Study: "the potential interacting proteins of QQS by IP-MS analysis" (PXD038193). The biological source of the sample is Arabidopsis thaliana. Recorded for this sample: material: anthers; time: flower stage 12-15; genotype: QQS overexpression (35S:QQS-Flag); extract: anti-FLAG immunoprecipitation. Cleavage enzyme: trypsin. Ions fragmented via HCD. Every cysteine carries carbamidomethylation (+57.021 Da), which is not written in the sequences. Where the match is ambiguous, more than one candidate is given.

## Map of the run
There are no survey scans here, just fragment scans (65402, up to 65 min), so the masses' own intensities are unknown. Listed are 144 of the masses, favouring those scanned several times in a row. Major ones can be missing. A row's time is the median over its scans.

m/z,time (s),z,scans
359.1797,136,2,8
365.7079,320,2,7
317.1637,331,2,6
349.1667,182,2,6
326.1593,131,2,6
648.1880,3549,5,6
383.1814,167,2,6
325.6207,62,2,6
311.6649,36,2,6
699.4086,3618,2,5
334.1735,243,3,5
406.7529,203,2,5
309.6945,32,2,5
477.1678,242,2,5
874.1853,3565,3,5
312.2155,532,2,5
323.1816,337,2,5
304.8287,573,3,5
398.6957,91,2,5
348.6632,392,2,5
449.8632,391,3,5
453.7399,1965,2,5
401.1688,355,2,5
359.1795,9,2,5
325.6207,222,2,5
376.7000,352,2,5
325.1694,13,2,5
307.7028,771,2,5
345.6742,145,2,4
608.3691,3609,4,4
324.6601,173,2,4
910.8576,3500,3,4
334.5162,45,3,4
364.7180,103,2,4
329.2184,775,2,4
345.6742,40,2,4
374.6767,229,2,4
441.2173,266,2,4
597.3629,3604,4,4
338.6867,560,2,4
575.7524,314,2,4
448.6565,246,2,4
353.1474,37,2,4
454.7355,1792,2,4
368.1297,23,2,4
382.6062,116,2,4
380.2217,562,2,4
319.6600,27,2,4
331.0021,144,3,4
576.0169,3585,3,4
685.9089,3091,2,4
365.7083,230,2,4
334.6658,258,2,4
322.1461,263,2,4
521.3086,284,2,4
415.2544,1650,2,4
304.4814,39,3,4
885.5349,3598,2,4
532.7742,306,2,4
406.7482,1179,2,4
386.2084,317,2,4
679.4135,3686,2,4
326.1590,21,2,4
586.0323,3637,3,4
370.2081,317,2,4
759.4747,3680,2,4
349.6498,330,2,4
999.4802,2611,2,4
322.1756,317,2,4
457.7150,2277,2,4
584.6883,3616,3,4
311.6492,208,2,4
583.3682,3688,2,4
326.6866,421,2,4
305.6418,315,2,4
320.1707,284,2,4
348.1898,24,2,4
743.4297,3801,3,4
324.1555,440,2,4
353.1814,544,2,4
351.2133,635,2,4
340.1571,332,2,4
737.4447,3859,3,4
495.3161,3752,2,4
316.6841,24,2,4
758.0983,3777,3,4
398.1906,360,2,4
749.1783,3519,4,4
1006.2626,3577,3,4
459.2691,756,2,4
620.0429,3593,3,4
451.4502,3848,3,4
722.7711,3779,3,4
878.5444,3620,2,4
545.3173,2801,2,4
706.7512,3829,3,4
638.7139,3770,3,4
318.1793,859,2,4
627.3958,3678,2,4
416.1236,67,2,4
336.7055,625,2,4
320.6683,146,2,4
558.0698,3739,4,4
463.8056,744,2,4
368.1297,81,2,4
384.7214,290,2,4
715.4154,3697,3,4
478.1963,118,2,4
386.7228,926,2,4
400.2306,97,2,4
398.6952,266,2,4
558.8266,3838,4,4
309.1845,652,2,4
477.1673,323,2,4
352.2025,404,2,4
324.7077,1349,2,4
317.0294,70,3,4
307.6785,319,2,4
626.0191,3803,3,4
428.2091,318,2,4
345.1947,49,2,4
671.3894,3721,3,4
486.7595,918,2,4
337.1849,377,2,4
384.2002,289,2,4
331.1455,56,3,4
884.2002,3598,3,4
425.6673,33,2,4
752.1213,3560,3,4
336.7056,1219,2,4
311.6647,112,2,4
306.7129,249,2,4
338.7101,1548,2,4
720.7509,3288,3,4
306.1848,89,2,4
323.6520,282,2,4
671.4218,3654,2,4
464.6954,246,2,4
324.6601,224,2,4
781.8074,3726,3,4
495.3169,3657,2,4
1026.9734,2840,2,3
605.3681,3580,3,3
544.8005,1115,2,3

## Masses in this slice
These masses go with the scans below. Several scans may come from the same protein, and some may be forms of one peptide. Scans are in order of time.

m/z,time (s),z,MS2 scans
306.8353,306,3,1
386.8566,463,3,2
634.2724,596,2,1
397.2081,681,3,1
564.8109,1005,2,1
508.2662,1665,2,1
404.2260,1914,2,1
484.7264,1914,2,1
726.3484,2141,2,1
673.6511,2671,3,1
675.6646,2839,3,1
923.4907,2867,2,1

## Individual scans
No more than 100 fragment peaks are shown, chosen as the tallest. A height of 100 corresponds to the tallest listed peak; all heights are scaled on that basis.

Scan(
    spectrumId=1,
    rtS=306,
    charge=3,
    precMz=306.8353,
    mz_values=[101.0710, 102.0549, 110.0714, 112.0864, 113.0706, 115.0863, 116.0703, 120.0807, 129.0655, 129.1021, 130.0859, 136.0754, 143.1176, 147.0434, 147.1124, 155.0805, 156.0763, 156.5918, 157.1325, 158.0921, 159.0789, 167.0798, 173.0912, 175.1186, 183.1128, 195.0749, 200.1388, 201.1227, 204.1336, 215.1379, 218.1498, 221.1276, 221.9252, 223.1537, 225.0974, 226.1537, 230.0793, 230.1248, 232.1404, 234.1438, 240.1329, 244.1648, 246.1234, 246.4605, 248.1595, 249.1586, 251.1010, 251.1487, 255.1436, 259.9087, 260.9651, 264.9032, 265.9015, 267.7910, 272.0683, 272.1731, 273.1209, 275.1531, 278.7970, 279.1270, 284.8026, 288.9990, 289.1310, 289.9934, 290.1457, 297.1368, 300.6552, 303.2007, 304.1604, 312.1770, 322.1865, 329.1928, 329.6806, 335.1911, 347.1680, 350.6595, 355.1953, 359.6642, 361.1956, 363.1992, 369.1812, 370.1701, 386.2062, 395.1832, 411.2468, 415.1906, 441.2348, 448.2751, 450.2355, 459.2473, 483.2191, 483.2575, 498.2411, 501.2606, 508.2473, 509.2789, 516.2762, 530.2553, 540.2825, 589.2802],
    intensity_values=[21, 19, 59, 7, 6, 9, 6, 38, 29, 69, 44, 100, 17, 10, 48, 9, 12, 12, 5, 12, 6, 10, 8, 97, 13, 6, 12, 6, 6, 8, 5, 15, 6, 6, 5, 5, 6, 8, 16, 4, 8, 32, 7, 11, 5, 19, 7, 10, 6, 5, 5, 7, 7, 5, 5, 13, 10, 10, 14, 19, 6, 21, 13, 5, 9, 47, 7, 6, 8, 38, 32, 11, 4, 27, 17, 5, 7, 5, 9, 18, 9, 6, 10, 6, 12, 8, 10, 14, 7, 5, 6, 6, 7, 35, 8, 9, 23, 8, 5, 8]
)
Labelled peaks:
y1: 175.1186
imm. H: 110.0714
y2: 312.1770
imm. Q: 101.0710
imm. E: 102.0549
y2^2: 156.5918
y1-NH3: 158.0921
y3: 411.2468
b2: 251.1487
b3-H2O: 361.1956
b5^2: 304.1604
b4: 508.2473
imm. R-NH3: 112.0864
a2: 223.1537
y4: 540.2825
Hits:
* HLQEVHR 98%

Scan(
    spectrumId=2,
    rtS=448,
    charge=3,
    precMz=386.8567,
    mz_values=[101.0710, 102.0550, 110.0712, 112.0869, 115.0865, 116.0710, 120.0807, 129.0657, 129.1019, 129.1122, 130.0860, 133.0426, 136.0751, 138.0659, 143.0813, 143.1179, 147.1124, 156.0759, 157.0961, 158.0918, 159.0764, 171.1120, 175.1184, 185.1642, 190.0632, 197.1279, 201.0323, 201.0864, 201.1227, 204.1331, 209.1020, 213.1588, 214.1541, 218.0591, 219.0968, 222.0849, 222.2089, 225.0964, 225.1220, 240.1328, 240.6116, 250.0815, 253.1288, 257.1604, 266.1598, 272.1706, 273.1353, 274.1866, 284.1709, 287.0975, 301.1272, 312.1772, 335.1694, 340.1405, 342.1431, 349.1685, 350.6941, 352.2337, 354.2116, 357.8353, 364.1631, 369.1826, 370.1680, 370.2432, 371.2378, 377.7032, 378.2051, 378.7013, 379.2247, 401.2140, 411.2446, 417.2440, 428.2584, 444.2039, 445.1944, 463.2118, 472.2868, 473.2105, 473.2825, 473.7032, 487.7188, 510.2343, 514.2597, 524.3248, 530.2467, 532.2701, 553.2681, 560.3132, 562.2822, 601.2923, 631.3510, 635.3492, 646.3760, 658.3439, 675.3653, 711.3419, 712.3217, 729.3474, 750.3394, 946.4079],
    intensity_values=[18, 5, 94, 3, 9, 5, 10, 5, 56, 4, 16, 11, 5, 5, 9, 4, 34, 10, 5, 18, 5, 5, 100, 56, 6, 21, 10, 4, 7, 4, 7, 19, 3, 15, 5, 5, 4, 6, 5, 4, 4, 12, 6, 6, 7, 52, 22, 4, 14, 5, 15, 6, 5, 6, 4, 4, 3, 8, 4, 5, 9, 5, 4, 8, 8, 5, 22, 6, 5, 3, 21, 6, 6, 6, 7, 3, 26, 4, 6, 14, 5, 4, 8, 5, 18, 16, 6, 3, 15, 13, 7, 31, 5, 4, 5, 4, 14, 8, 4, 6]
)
Labelled peaks:
imm. H: 110.0712
y1-H2O: 129.1019
a2: 185.1642
y1: 147.1124
b2: 213.1588
imm. Q: 101.0710
y9^2: 530.2467
y1-NH3: 130.0860
y2: 284.1709
y6-NH3: 712.3217
y8^2: 473.7032
y5: 601.2923
imm. C(cam): 133.0426
y6: 729.3474
y4: 514.2597
y7^2: 445.1944
y2-H2O: 266.1598
y8: 946.4079
imm. E: 102.0550
y6-H2O: 711.3419
Hits:
* VLGCQSTEHK 99%

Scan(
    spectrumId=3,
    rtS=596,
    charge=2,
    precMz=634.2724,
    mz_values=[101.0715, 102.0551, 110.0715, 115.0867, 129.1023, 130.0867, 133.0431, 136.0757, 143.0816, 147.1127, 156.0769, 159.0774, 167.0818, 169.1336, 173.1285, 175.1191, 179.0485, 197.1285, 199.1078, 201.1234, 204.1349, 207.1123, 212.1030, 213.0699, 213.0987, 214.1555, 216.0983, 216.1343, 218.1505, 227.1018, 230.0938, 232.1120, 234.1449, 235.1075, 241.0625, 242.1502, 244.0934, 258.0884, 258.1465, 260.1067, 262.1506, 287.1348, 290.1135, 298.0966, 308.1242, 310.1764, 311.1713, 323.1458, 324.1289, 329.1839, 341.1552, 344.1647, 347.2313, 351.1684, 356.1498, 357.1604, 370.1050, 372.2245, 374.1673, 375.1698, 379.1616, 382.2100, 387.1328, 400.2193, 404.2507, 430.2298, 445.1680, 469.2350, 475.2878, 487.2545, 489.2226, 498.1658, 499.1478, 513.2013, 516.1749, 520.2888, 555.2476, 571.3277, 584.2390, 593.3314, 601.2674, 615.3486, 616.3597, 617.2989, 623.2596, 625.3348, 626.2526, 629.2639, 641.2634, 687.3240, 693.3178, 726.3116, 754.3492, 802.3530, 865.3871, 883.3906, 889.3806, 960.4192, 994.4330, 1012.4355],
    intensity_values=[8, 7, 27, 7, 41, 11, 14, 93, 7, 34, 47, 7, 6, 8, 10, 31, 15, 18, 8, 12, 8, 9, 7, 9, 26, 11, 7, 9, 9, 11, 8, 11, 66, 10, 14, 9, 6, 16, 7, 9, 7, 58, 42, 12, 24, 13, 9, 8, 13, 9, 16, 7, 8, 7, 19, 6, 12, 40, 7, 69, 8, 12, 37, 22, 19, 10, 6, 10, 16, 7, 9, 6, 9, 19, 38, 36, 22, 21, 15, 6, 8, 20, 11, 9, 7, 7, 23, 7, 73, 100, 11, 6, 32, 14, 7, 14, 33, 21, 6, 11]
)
Labelled peaks:
y6: 687.3240
imm. Y: 136.0757
b3-H2O: 290.1135
y8: 889.3806
y1: 175.1191
b3: 308.1242
y9: 960.4192
imm. C(cam): 133.0431
y7: 802.3530
y4: 489.2226
b4: 379.1616
a4: 351.1684
y6^2: 344.1647
Hits:
* GSYASDPTGPCR 99%

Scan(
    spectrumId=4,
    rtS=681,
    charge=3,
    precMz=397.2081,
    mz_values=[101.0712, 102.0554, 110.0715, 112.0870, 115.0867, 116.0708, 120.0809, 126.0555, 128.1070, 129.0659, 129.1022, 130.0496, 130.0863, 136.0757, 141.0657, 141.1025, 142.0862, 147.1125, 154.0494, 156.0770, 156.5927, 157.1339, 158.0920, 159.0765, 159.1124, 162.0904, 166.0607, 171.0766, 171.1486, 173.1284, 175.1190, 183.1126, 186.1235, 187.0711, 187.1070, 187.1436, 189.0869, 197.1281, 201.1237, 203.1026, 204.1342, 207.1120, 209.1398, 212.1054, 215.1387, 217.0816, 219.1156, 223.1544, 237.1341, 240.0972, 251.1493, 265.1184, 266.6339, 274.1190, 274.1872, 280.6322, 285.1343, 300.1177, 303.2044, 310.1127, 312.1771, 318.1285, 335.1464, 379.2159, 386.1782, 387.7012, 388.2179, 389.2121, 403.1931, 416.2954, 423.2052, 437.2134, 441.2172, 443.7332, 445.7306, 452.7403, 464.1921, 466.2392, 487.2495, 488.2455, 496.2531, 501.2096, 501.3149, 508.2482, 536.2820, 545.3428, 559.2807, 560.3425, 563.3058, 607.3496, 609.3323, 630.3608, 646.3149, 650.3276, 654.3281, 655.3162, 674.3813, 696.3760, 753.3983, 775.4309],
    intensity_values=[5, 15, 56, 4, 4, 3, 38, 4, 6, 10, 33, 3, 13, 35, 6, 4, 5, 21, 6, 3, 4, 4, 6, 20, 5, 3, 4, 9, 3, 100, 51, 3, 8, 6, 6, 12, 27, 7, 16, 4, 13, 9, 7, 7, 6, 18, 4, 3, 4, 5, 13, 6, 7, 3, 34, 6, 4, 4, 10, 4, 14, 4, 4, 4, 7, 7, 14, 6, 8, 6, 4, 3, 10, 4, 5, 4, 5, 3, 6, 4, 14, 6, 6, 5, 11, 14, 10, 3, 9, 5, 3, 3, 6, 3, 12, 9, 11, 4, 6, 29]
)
Labelled peaks:
imm. H: 110.0715
y1: 175.1190
a2: 159.0765
imm. E: 102.0554
y2: 312.1771
y6: 654.3281
b5: 536.2820
y3: 441.2172
y3-H2O^2: 212.1054
y7: 753.3983
y1-NH3: 158.0920
b2: 187.0711
y8^2: 445.7306
b10^2: 508.2482
y2^2: 156.5927
imm. R-NH3: 112.0870
y3-H2O: 423.2052
b7: 650.3276
b4: 437.2134
Hits:
* DALHVGGVEHR 99%
Probably mixed in: SISETEELKR, 3+, precursor 397.88. Ions: b2 201.1237, y3 416.2954, y4 545.3428, y5 674.3813, y6 775.4309

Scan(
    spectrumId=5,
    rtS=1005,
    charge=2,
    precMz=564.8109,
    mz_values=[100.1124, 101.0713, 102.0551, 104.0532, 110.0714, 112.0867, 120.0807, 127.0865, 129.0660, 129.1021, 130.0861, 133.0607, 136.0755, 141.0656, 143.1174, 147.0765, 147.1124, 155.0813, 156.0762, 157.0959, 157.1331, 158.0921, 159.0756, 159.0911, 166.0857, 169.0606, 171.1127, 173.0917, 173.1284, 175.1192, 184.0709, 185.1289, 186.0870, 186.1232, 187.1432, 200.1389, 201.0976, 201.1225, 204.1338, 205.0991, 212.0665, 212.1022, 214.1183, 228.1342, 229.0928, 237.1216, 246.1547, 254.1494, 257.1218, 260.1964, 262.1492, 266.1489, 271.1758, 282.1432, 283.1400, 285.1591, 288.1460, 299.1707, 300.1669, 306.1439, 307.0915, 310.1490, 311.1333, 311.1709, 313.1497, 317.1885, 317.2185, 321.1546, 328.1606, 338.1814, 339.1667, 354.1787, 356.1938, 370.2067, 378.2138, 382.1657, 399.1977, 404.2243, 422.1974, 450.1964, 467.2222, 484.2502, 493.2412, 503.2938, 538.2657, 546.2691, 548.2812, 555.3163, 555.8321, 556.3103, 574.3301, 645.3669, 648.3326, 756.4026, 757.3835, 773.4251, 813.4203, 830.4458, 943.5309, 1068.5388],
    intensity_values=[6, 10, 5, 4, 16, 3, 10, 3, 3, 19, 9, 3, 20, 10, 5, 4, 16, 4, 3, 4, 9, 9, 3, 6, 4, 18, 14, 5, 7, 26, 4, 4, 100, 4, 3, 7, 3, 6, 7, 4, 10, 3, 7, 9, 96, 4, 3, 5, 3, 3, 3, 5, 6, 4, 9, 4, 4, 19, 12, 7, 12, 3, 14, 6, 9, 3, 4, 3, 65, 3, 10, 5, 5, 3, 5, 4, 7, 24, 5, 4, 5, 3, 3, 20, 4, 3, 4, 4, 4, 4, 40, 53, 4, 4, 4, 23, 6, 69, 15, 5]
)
Labelled peaks:
b2: 186.0870
y9: 830.4458
internal GQAA: 328.1606
y7: 645.3669
y6: 574.3301
y1: 175.1192
y4: 404.2243
y8: 773.4251
y5: 503.2938
b3: 299.1707
b2-NH3: 169.0606
y10: 943.5309
internal LG: 171.1127
y3-NH3: 300.1669
internal SA-H2O: 141.0656
imm. Q: 101.0713
b4-NH3: 339.1667
a2: 158.0921
internal NL: 228.1342
internal NL-CO: 200.1389
a3: 271.1758
y9-NH3: 813.4203
b4: 356.1938
y8-H2O^2: 378.2138
internal LG-CO: 143.1174
b5-NH3: 467.2222
b6-NH3: 538.2657
y8-NH3: 756.4026
b3-NH3: 282.1432
internal GQA: 257.1218
b4-H2O: 338.1814
internal SA: 159.0756
y2: 246.1547
internal LGQA: 370.2067
imm. R-NH3: 112.0867
b5: 484.2502
Hits:
* ANLGQAAVSAAR 99%

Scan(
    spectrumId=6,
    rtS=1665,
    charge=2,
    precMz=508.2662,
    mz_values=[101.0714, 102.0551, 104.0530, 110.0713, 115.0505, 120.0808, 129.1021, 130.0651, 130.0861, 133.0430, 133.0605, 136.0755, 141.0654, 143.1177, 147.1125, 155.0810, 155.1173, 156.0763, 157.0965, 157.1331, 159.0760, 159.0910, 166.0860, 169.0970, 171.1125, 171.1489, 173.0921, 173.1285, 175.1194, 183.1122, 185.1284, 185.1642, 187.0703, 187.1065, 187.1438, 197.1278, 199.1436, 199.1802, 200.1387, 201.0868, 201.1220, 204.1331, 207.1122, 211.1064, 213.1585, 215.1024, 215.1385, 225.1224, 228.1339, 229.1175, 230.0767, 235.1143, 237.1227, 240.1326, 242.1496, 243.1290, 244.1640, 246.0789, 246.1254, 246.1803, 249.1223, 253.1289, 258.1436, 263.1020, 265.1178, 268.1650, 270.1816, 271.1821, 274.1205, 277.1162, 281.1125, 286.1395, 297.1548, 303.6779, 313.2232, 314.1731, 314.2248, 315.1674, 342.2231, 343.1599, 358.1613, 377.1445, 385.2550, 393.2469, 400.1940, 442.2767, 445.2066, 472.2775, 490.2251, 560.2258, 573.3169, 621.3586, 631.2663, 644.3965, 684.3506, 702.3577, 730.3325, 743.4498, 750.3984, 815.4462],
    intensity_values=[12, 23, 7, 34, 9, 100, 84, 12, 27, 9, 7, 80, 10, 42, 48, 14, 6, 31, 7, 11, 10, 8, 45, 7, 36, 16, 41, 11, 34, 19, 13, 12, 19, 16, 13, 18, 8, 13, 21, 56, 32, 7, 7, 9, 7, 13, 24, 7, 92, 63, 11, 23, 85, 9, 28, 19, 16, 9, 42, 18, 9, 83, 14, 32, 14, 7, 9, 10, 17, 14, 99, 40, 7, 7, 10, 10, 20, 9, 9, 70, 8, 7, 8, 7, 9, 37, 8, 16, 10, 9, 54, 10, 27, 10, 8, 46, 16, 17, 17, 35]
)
Labelled peaks:
b2: 201.0868
y5: 573.3169
y6: 702.3577
a2: 173.0921
y4: 442.2767
y7: 815.4462
y1: 175.1194
b6: 631.2663
imm. E: 102.0551
b3: 314.1731
y3: 385.2550
y6-H2O: 684.3506
imm. M: 104.0530
Hits:
* AEIEMGPLR 99%

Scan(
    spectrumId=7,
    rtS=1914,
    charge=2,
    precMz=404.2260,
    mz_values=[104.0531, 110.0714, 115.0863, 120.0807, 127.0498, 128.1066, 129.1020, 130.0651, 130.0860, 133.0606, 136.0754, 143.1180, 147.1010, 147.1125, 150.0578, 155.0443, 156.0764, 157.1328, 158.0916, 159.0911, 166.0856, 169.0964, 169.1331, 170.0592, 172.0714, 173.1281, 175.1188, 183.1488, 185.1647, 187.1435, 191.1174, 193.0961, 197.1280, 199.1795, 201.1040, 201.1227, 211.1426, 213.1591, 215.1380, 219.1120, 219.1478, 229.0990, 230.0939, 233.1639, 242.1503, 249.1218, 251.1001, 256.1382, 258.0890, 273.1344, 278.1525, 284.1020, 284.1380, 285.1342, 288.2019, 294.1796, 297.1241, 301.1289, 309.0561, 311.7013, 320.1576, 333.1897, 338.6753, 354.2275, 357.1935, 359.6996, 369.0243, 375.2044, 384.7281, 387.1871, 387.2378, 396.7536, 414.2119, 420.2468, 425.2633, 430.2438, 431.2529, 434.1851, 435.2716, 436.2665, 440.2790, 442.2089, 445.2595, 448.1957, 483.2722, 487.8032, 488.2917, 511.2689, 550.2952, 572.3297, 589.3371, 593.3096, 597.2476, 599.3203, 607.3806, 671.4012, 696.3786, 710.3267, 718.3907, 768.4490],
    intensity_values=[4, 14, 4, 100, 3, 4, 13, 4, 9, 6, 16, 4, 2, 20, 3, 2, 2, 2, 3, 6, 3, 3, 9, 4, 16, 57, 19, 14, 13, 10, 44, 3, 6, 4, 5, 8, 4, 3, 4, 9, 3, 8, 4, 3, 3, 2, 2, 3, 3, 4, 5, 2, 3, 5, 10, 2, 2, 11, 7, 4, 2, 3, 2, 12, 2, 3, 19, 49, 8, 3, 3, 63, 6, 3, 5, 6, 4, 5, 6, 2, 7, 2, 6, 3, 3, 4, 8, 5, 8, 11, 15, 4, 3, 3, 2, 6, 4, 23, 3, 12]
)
Labelled peaks:
imm. F: 120.0807
y3: 375.2044
a2: 191.1174
y1: 147.1125
y5: 589.3371
y1-H2O: 129.1020
y1-NH3: 130.0860
b2: 219.1120
y4: 488.2917
b2-H2O: 201.1040
y2: 278.1525
imm. M: 104.0531
y6-H2O^2: 359.6996
y6-H2O: 718.3907
b3: 320.1576
y3-H2O: 357.1935
Hits:
* AFTLPMK 98%

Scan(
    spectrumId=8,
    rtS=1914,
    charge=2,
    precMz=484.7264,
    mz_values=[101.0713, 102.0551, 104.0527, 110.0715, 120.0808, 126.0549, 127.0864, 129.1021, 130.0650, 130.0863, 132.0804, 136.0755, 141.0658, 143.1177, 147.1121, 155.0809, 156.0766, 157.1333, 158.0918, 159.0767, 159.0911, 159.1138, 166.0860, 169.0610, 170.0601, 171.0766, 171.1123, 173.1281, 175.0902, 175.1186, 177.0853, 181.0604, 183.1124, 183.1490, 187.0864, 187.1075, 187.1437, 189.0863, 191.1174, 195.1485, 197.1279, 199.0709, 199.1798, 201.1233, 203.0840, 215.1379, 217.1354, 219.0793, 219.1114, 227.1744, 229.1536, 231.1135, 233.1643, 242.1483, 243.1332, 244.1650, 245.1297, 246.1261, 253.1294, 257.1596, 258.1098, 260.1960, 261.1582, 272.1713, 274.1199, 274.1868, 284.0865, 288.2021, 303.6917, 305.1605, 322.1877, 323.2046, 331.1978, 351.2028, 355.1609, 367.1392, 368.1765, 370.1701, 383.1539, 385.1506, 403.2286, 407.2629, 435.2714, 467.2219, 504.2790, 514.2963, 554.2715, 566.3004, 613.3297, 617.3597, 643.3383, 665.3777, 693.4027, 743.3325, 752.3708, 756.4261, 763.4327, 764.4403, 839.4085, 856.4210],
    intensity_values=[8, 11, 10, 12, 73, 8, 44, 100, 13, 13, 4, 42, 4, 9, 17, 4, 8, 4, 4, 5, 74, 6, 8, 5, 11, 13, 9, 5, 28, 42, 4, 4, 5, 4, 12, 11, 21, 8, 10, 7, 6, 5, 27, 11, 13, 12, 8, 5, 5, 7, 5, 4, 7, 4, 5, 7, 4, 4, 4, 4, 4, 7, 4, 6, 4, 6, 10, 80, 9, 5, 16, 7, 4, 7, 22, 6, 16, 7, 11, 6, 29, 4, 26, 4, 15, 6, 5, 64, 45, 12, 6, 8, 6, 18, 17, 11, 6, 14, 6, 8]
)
Labelled peaks:
y2: 288.2021
imm. W: 159.0911
y1: 175.1186
imm. Y: 136.0755
y3: 403.2286
y5: 752.3708
y5-NH3^2: 368.1765
a1: 102.0551
a2: 189.0863
y6: 839.4085
b3-H2O: 385.1506
b2-H2O: 199.0709
y1-NH3: 158.0918
Hits:
* ESWYDLR 99%

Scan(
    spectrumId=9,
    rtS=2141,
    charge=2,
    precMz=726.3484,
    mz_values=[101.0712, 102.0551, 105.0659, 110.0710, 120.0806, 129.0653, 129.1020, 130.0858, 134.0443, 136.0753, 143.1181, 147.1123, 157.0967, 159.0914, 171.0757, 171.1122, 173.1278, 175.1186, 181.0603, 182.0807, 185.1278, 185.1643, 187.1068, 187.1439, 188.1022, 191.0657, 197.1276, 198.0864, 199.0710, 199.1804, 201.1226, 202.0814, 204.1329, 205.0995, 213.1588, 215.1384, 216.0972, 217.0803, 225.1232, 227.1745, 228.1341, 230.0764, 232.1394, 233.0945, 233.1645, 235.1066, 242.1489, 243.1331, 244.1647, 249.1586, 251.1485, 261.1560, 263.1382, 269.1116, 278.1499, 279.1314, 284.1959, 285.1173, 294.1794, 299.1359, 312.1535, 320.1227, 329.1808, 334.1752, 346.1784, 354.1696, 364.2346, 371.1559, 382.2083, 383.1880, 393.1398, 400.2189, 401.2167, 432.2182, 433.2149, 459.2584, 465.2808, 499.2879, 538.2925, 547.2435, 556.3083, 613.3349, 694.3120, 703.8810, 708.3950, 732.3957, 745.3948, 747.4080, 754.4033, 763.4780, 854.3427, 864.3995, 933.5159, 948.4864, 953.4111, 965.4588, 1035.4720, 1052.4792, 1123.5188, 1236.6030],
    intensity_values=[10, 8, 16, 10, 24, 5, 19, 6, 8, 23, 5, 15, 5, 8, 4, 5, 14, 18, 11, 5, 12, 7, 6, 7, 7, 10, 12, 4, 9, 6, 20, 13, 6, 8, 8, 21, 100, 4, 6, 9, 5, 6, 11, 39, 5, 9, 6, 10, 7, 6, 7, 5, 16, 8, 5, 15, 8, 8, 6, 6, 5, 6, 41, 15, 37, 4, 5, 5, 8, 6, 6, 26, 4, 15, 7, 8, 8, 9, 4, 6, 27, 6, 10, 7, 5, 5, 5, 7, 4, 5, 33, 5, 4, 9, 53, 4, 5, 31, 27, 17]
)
Labelled peaks:
b2: 216.0972
y8: 953.4111
b3: 329.1808
y7: 854.3427
y9: 1052.4792
y10: 1123.5188
b4: 400.2189
imm. F: 120.0806
y1: 175.1186
y11: 1236.6030
y4: 432.2182
y2: 232.1394
y6: 694.3120
imm. Q: 101.0712
b5: 499.2879
b2-NH3: 199.0710
imm. E: 102.0551
internal LAV: 284.1959
b4-H2O: 382.2083
a2: 188.1022
y5: 547.2435
b4-NH3: 383.1880
b3-NH3: 312.1535
b2-H2O: 198.0864
Hits:
* SQLAVVCFDAEGR 99%

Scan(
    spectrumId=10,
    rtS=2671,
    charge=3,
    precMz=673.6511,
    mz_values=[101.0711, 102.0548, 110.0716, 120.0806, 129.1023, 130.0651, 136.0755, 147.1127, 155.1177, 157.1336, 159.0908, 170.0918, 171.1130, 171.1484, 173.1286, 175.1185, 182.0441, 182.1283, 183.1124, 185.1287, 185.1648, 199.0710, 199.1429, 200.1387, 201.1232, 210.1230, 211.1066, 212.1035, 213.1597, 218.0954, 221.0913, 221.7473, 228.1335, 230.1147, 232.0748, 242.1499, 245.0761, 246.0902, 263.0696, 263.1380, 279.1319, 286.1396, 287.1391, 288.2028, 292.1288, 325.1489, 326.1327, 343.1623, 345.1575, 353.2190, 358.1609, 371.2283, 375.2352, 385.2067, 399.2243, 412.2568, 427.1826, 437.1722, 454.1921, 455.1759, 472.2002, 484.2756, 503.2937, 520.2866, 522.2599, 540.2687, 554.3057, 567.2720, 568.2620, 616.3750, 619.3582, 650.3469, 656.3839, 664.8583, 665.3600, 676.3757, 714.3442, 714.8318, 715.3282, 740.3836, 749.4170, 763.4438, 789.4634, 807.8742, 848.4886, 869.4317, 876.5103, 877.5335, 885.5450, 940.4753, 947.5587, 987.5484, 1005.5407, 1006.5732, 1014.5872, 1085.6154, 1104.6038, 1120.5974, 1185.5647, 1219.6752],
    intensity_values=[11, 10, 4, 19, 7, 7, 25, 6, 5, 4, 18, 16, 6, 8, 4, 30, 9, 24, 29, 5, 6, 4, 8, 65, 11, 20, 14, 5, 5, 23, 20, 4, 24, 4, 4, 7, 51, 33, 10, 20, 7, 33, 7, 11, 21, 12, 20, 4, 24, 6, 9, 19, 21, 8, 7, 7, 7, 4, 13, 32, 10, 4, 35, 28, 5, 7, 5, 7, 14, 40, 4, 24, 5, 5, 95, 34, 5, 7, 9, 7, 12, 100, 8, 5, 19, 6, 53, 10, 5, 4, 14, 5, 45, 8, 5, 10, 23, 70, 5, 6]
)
Labelled peaks:
y1: 175.1185
imm. Y: 136.0755
b3: 292.1288
b2: 221.0913
imm. W: 159.0908
y2: 288.2028
imm. E: 102.0548
y12^2 13C: 715.3282
y12^2: 714.8318
y5: 740.3836
y6: 869.4317
y4: 554.3057
y13^2: 807.8742
imm. H: 110.0716
y7: 940.4753
Hits:
* YGAIWTGDNTAEWEHLR 90%
Probably mixed in: QVDEIFIQSIR, 2+, precursor 674.37. Ions: b2 228.1335, b3 343.1623, y3 375.2352, y4 503.2937, y5 616.3750, y6 763.4438, y9 1120.5974, y10 1219.6752

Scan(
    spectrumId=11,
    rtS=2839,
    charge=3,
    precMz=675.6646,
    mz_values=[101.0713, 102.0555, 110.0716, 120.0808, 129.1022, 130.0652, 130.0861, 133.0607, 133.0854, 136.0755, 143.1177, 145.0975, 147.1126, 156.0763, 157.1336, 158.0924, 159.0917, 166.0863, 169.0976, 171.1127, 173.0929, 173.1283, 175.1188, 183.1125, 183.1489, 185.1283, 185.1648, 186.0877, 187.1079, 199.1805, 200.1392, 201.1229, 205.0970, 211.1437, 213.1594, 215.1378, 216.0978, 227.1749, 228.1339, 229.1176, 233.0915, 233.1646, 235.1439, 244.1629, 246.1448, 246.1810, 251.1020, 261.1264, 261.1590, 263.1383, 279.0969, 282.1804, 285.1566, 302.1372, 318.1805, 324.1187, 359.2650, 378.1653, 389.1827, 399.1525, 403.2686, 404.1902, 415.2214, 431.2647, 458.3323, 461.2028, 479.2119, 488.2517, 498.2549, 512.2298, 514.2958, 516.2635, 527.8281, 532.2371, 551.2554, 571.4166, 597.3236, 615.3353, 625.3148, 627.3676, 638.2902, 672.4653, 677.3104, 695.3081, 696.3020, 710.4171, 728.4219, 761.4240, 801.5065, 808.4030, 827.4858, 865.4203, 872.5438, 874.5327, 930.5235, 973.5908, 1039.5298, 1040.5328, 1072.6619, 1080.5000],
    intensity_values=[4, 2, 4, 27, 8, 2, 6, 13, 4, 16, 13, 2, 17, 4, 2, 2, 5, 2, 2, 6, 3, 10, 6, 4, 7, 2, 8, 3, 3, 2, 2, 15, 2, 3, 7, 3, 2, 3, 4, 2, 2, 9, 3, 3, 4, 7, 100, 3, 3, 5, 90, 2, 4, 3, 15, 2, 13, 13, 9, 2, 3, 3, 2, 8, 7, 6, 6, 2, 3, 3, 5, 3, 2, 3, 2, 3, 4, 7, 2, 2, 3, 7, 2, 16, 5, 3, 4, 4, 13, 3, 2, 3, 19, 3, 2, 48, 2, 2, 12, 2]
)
Labelled peaks:
imm. F: 120.0808
y6: 695.3081
a2: 143.1177
y1: 175.1188
b2: 171.1127
imm. Q: 101.0713
b3: 285.1566
y3: 404.1902
y8: 865.4203
y5: 638.2902
y11-NH3^2: 532.2371
y7: 808.4030
y6-H2O: 677.3104
y4: 551.2554
y1-NH3: 158.0924
y11: 1080.5000
Hits:
* GINASQFNLGGTGIGSFNDR 90%
Probably mixed in: DYVTAETLVLVK, 2+, precursor 675.88. Ions: y1 147.1126, y2 246.1810, b2 279.0969, y3 359.2650, b3 378.1653, y4 458.3323, b4 479.2119, y5 571.4166, y6 672.4653, y7 801.5065, y8 872.5438, y9 973.5908, y10 1072.6619

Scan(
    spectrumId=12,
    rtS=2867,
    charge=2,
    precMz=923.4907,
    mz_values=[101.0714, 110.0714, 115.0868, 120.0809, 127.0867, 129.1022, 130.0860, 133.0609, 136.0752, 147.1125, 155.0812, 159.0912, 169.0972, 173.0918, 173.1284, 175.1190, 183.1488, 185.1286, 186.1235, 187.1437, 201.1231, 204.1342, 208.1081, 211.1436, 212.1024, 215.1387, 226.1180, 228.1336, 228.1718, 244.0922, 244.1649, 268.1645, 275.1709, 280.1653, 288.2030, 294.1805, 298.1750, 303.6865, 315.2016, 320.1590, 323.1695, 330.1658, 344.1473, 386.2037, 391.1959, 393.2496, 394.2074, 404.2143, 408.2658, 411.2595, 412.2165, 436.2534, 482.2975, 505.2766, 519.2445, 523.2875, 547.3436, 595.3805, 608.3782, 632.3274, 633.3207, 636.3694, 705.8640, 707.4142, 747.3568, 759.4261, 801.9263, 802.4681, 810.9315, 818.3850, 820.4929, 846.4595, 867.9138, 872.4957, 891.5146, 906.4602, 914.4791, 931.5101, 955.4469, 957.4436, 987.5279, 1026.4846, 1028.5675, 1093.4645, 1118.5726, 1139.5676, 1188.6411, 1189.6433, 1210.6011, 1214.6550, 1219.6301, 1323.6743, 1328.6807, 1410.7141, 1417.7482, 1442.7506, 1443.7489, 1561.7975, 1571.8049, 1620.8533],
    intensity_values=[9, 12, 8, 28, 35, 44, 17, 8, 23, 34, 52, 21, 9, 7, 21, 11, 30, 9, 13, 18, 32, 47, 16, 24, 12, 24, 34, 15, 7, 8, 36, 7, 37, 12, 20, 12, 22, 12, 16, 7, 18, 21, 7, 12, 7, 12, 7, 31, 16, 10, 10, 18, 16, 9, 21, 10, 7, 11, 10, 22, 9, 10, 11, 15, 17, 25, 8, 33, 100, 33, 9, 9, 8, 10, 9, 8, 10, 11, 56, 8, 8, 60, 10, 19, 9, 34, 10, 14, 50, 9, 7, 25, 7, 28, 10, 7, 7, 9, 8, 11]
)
Labelled peaks:
y16^2: 810.9315
y10: 1026.4846
y9: 955.4469
b2: 155.0812
y12: 1210.6011
y2: 204.1342
y1-H2O: 129.1022
y3: 275.1709
a2: 127.0867
b3: 226.1180
y1: 147.1125
y11: 1139.5676
y8: 818.3850
internal LS: 201.1231
y4: 404.2143
internal PL-CO: 183.1488
y14: 1410.7141
y13: 1323.6743
internal PL: 211.1436
internal PLS: 298.1750
y6: 632.3274
internal LS-CO: 173.1284
y5: 519.2445
b4: 323.1695
b5: 436.2534
y7: 747.3568
y1-NH3: 130.0860
b3-H2O: 208.1081
internal PLSLA: 482.2975
b8: 707.4142
y2-H2O: 186.1235
y4-H2O: 386.2037
internal PLS-H2O: 280.1653
imm. H: 110.0714
y14^2: 705.8640
y16: 1620.8533
internal PLSLAL: 595.3805
b7: 636.3694
precursor-H2O^2: 914.4791
internal PLSL: 411.2595
a7: 608.3782
b6: 523.2875
b13: 1214.6550
internal LA: 185.1286
b9: 820.4929
internal PA: 169.0972
b6-H2O: 505.2766
y17^2: 846.4595
b16: 1571.8049
y16-H2O^2: 801.9263
internal DID: 344.1473
b15 13C: 1443.7489
b15: 1442.7506
Hits:
* GPAPLSLALAHADIDEAGK 99%

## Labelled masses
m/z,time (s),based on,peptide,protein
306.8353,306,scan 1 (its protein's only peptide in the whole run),HLQEVHR,DUF1421 domain-containing protein (A0A654FTJ8) (rests on one peptide)
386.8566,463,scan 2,VLGCQSTEHK,ATP1
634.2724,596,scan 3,GSYASDPTGPCR,PU1
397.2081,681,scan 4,DALHVGGVEHR,PSL5
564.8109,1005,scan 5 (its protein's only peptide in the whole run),ANLGQAAVSAAR,MCCA (rests on one peptide)
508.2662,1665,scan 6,AEIEMGPLR,PSL5
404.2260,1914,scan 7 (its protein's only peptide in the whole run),AFTLPMK,CDKB2-1 (or a close relative) (rests on one peptide)
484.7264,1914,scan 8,ESWYDLR,PSL5
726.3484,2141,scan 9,SQLAVVCFDAEGR,PU1
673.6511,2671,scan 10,YGAIWTGDNTAEWEHLR,PSL5
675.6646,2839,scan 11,GINASQFNLGGTGIGSFNDR,PU1
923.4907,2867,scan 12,GPAPLSLALAHADIDEAGK,petC

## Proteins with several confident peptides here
- Scans 3, 9 and 11: 3 peptides of Pullulanase 1, chloroplastic (PU1, Q8GTR4). These scans cover residues 173-185, 446-457 and 602-621 of its 965 residues.
- Scans 4, 6, 8 and 10: 4 peptides of Probable glucan 1,3-alpha-glucosidase (PSL5, Q9FN05). These scans cover residues 529-539, 581-597, 743-749 and 882-890 of its 921 residues.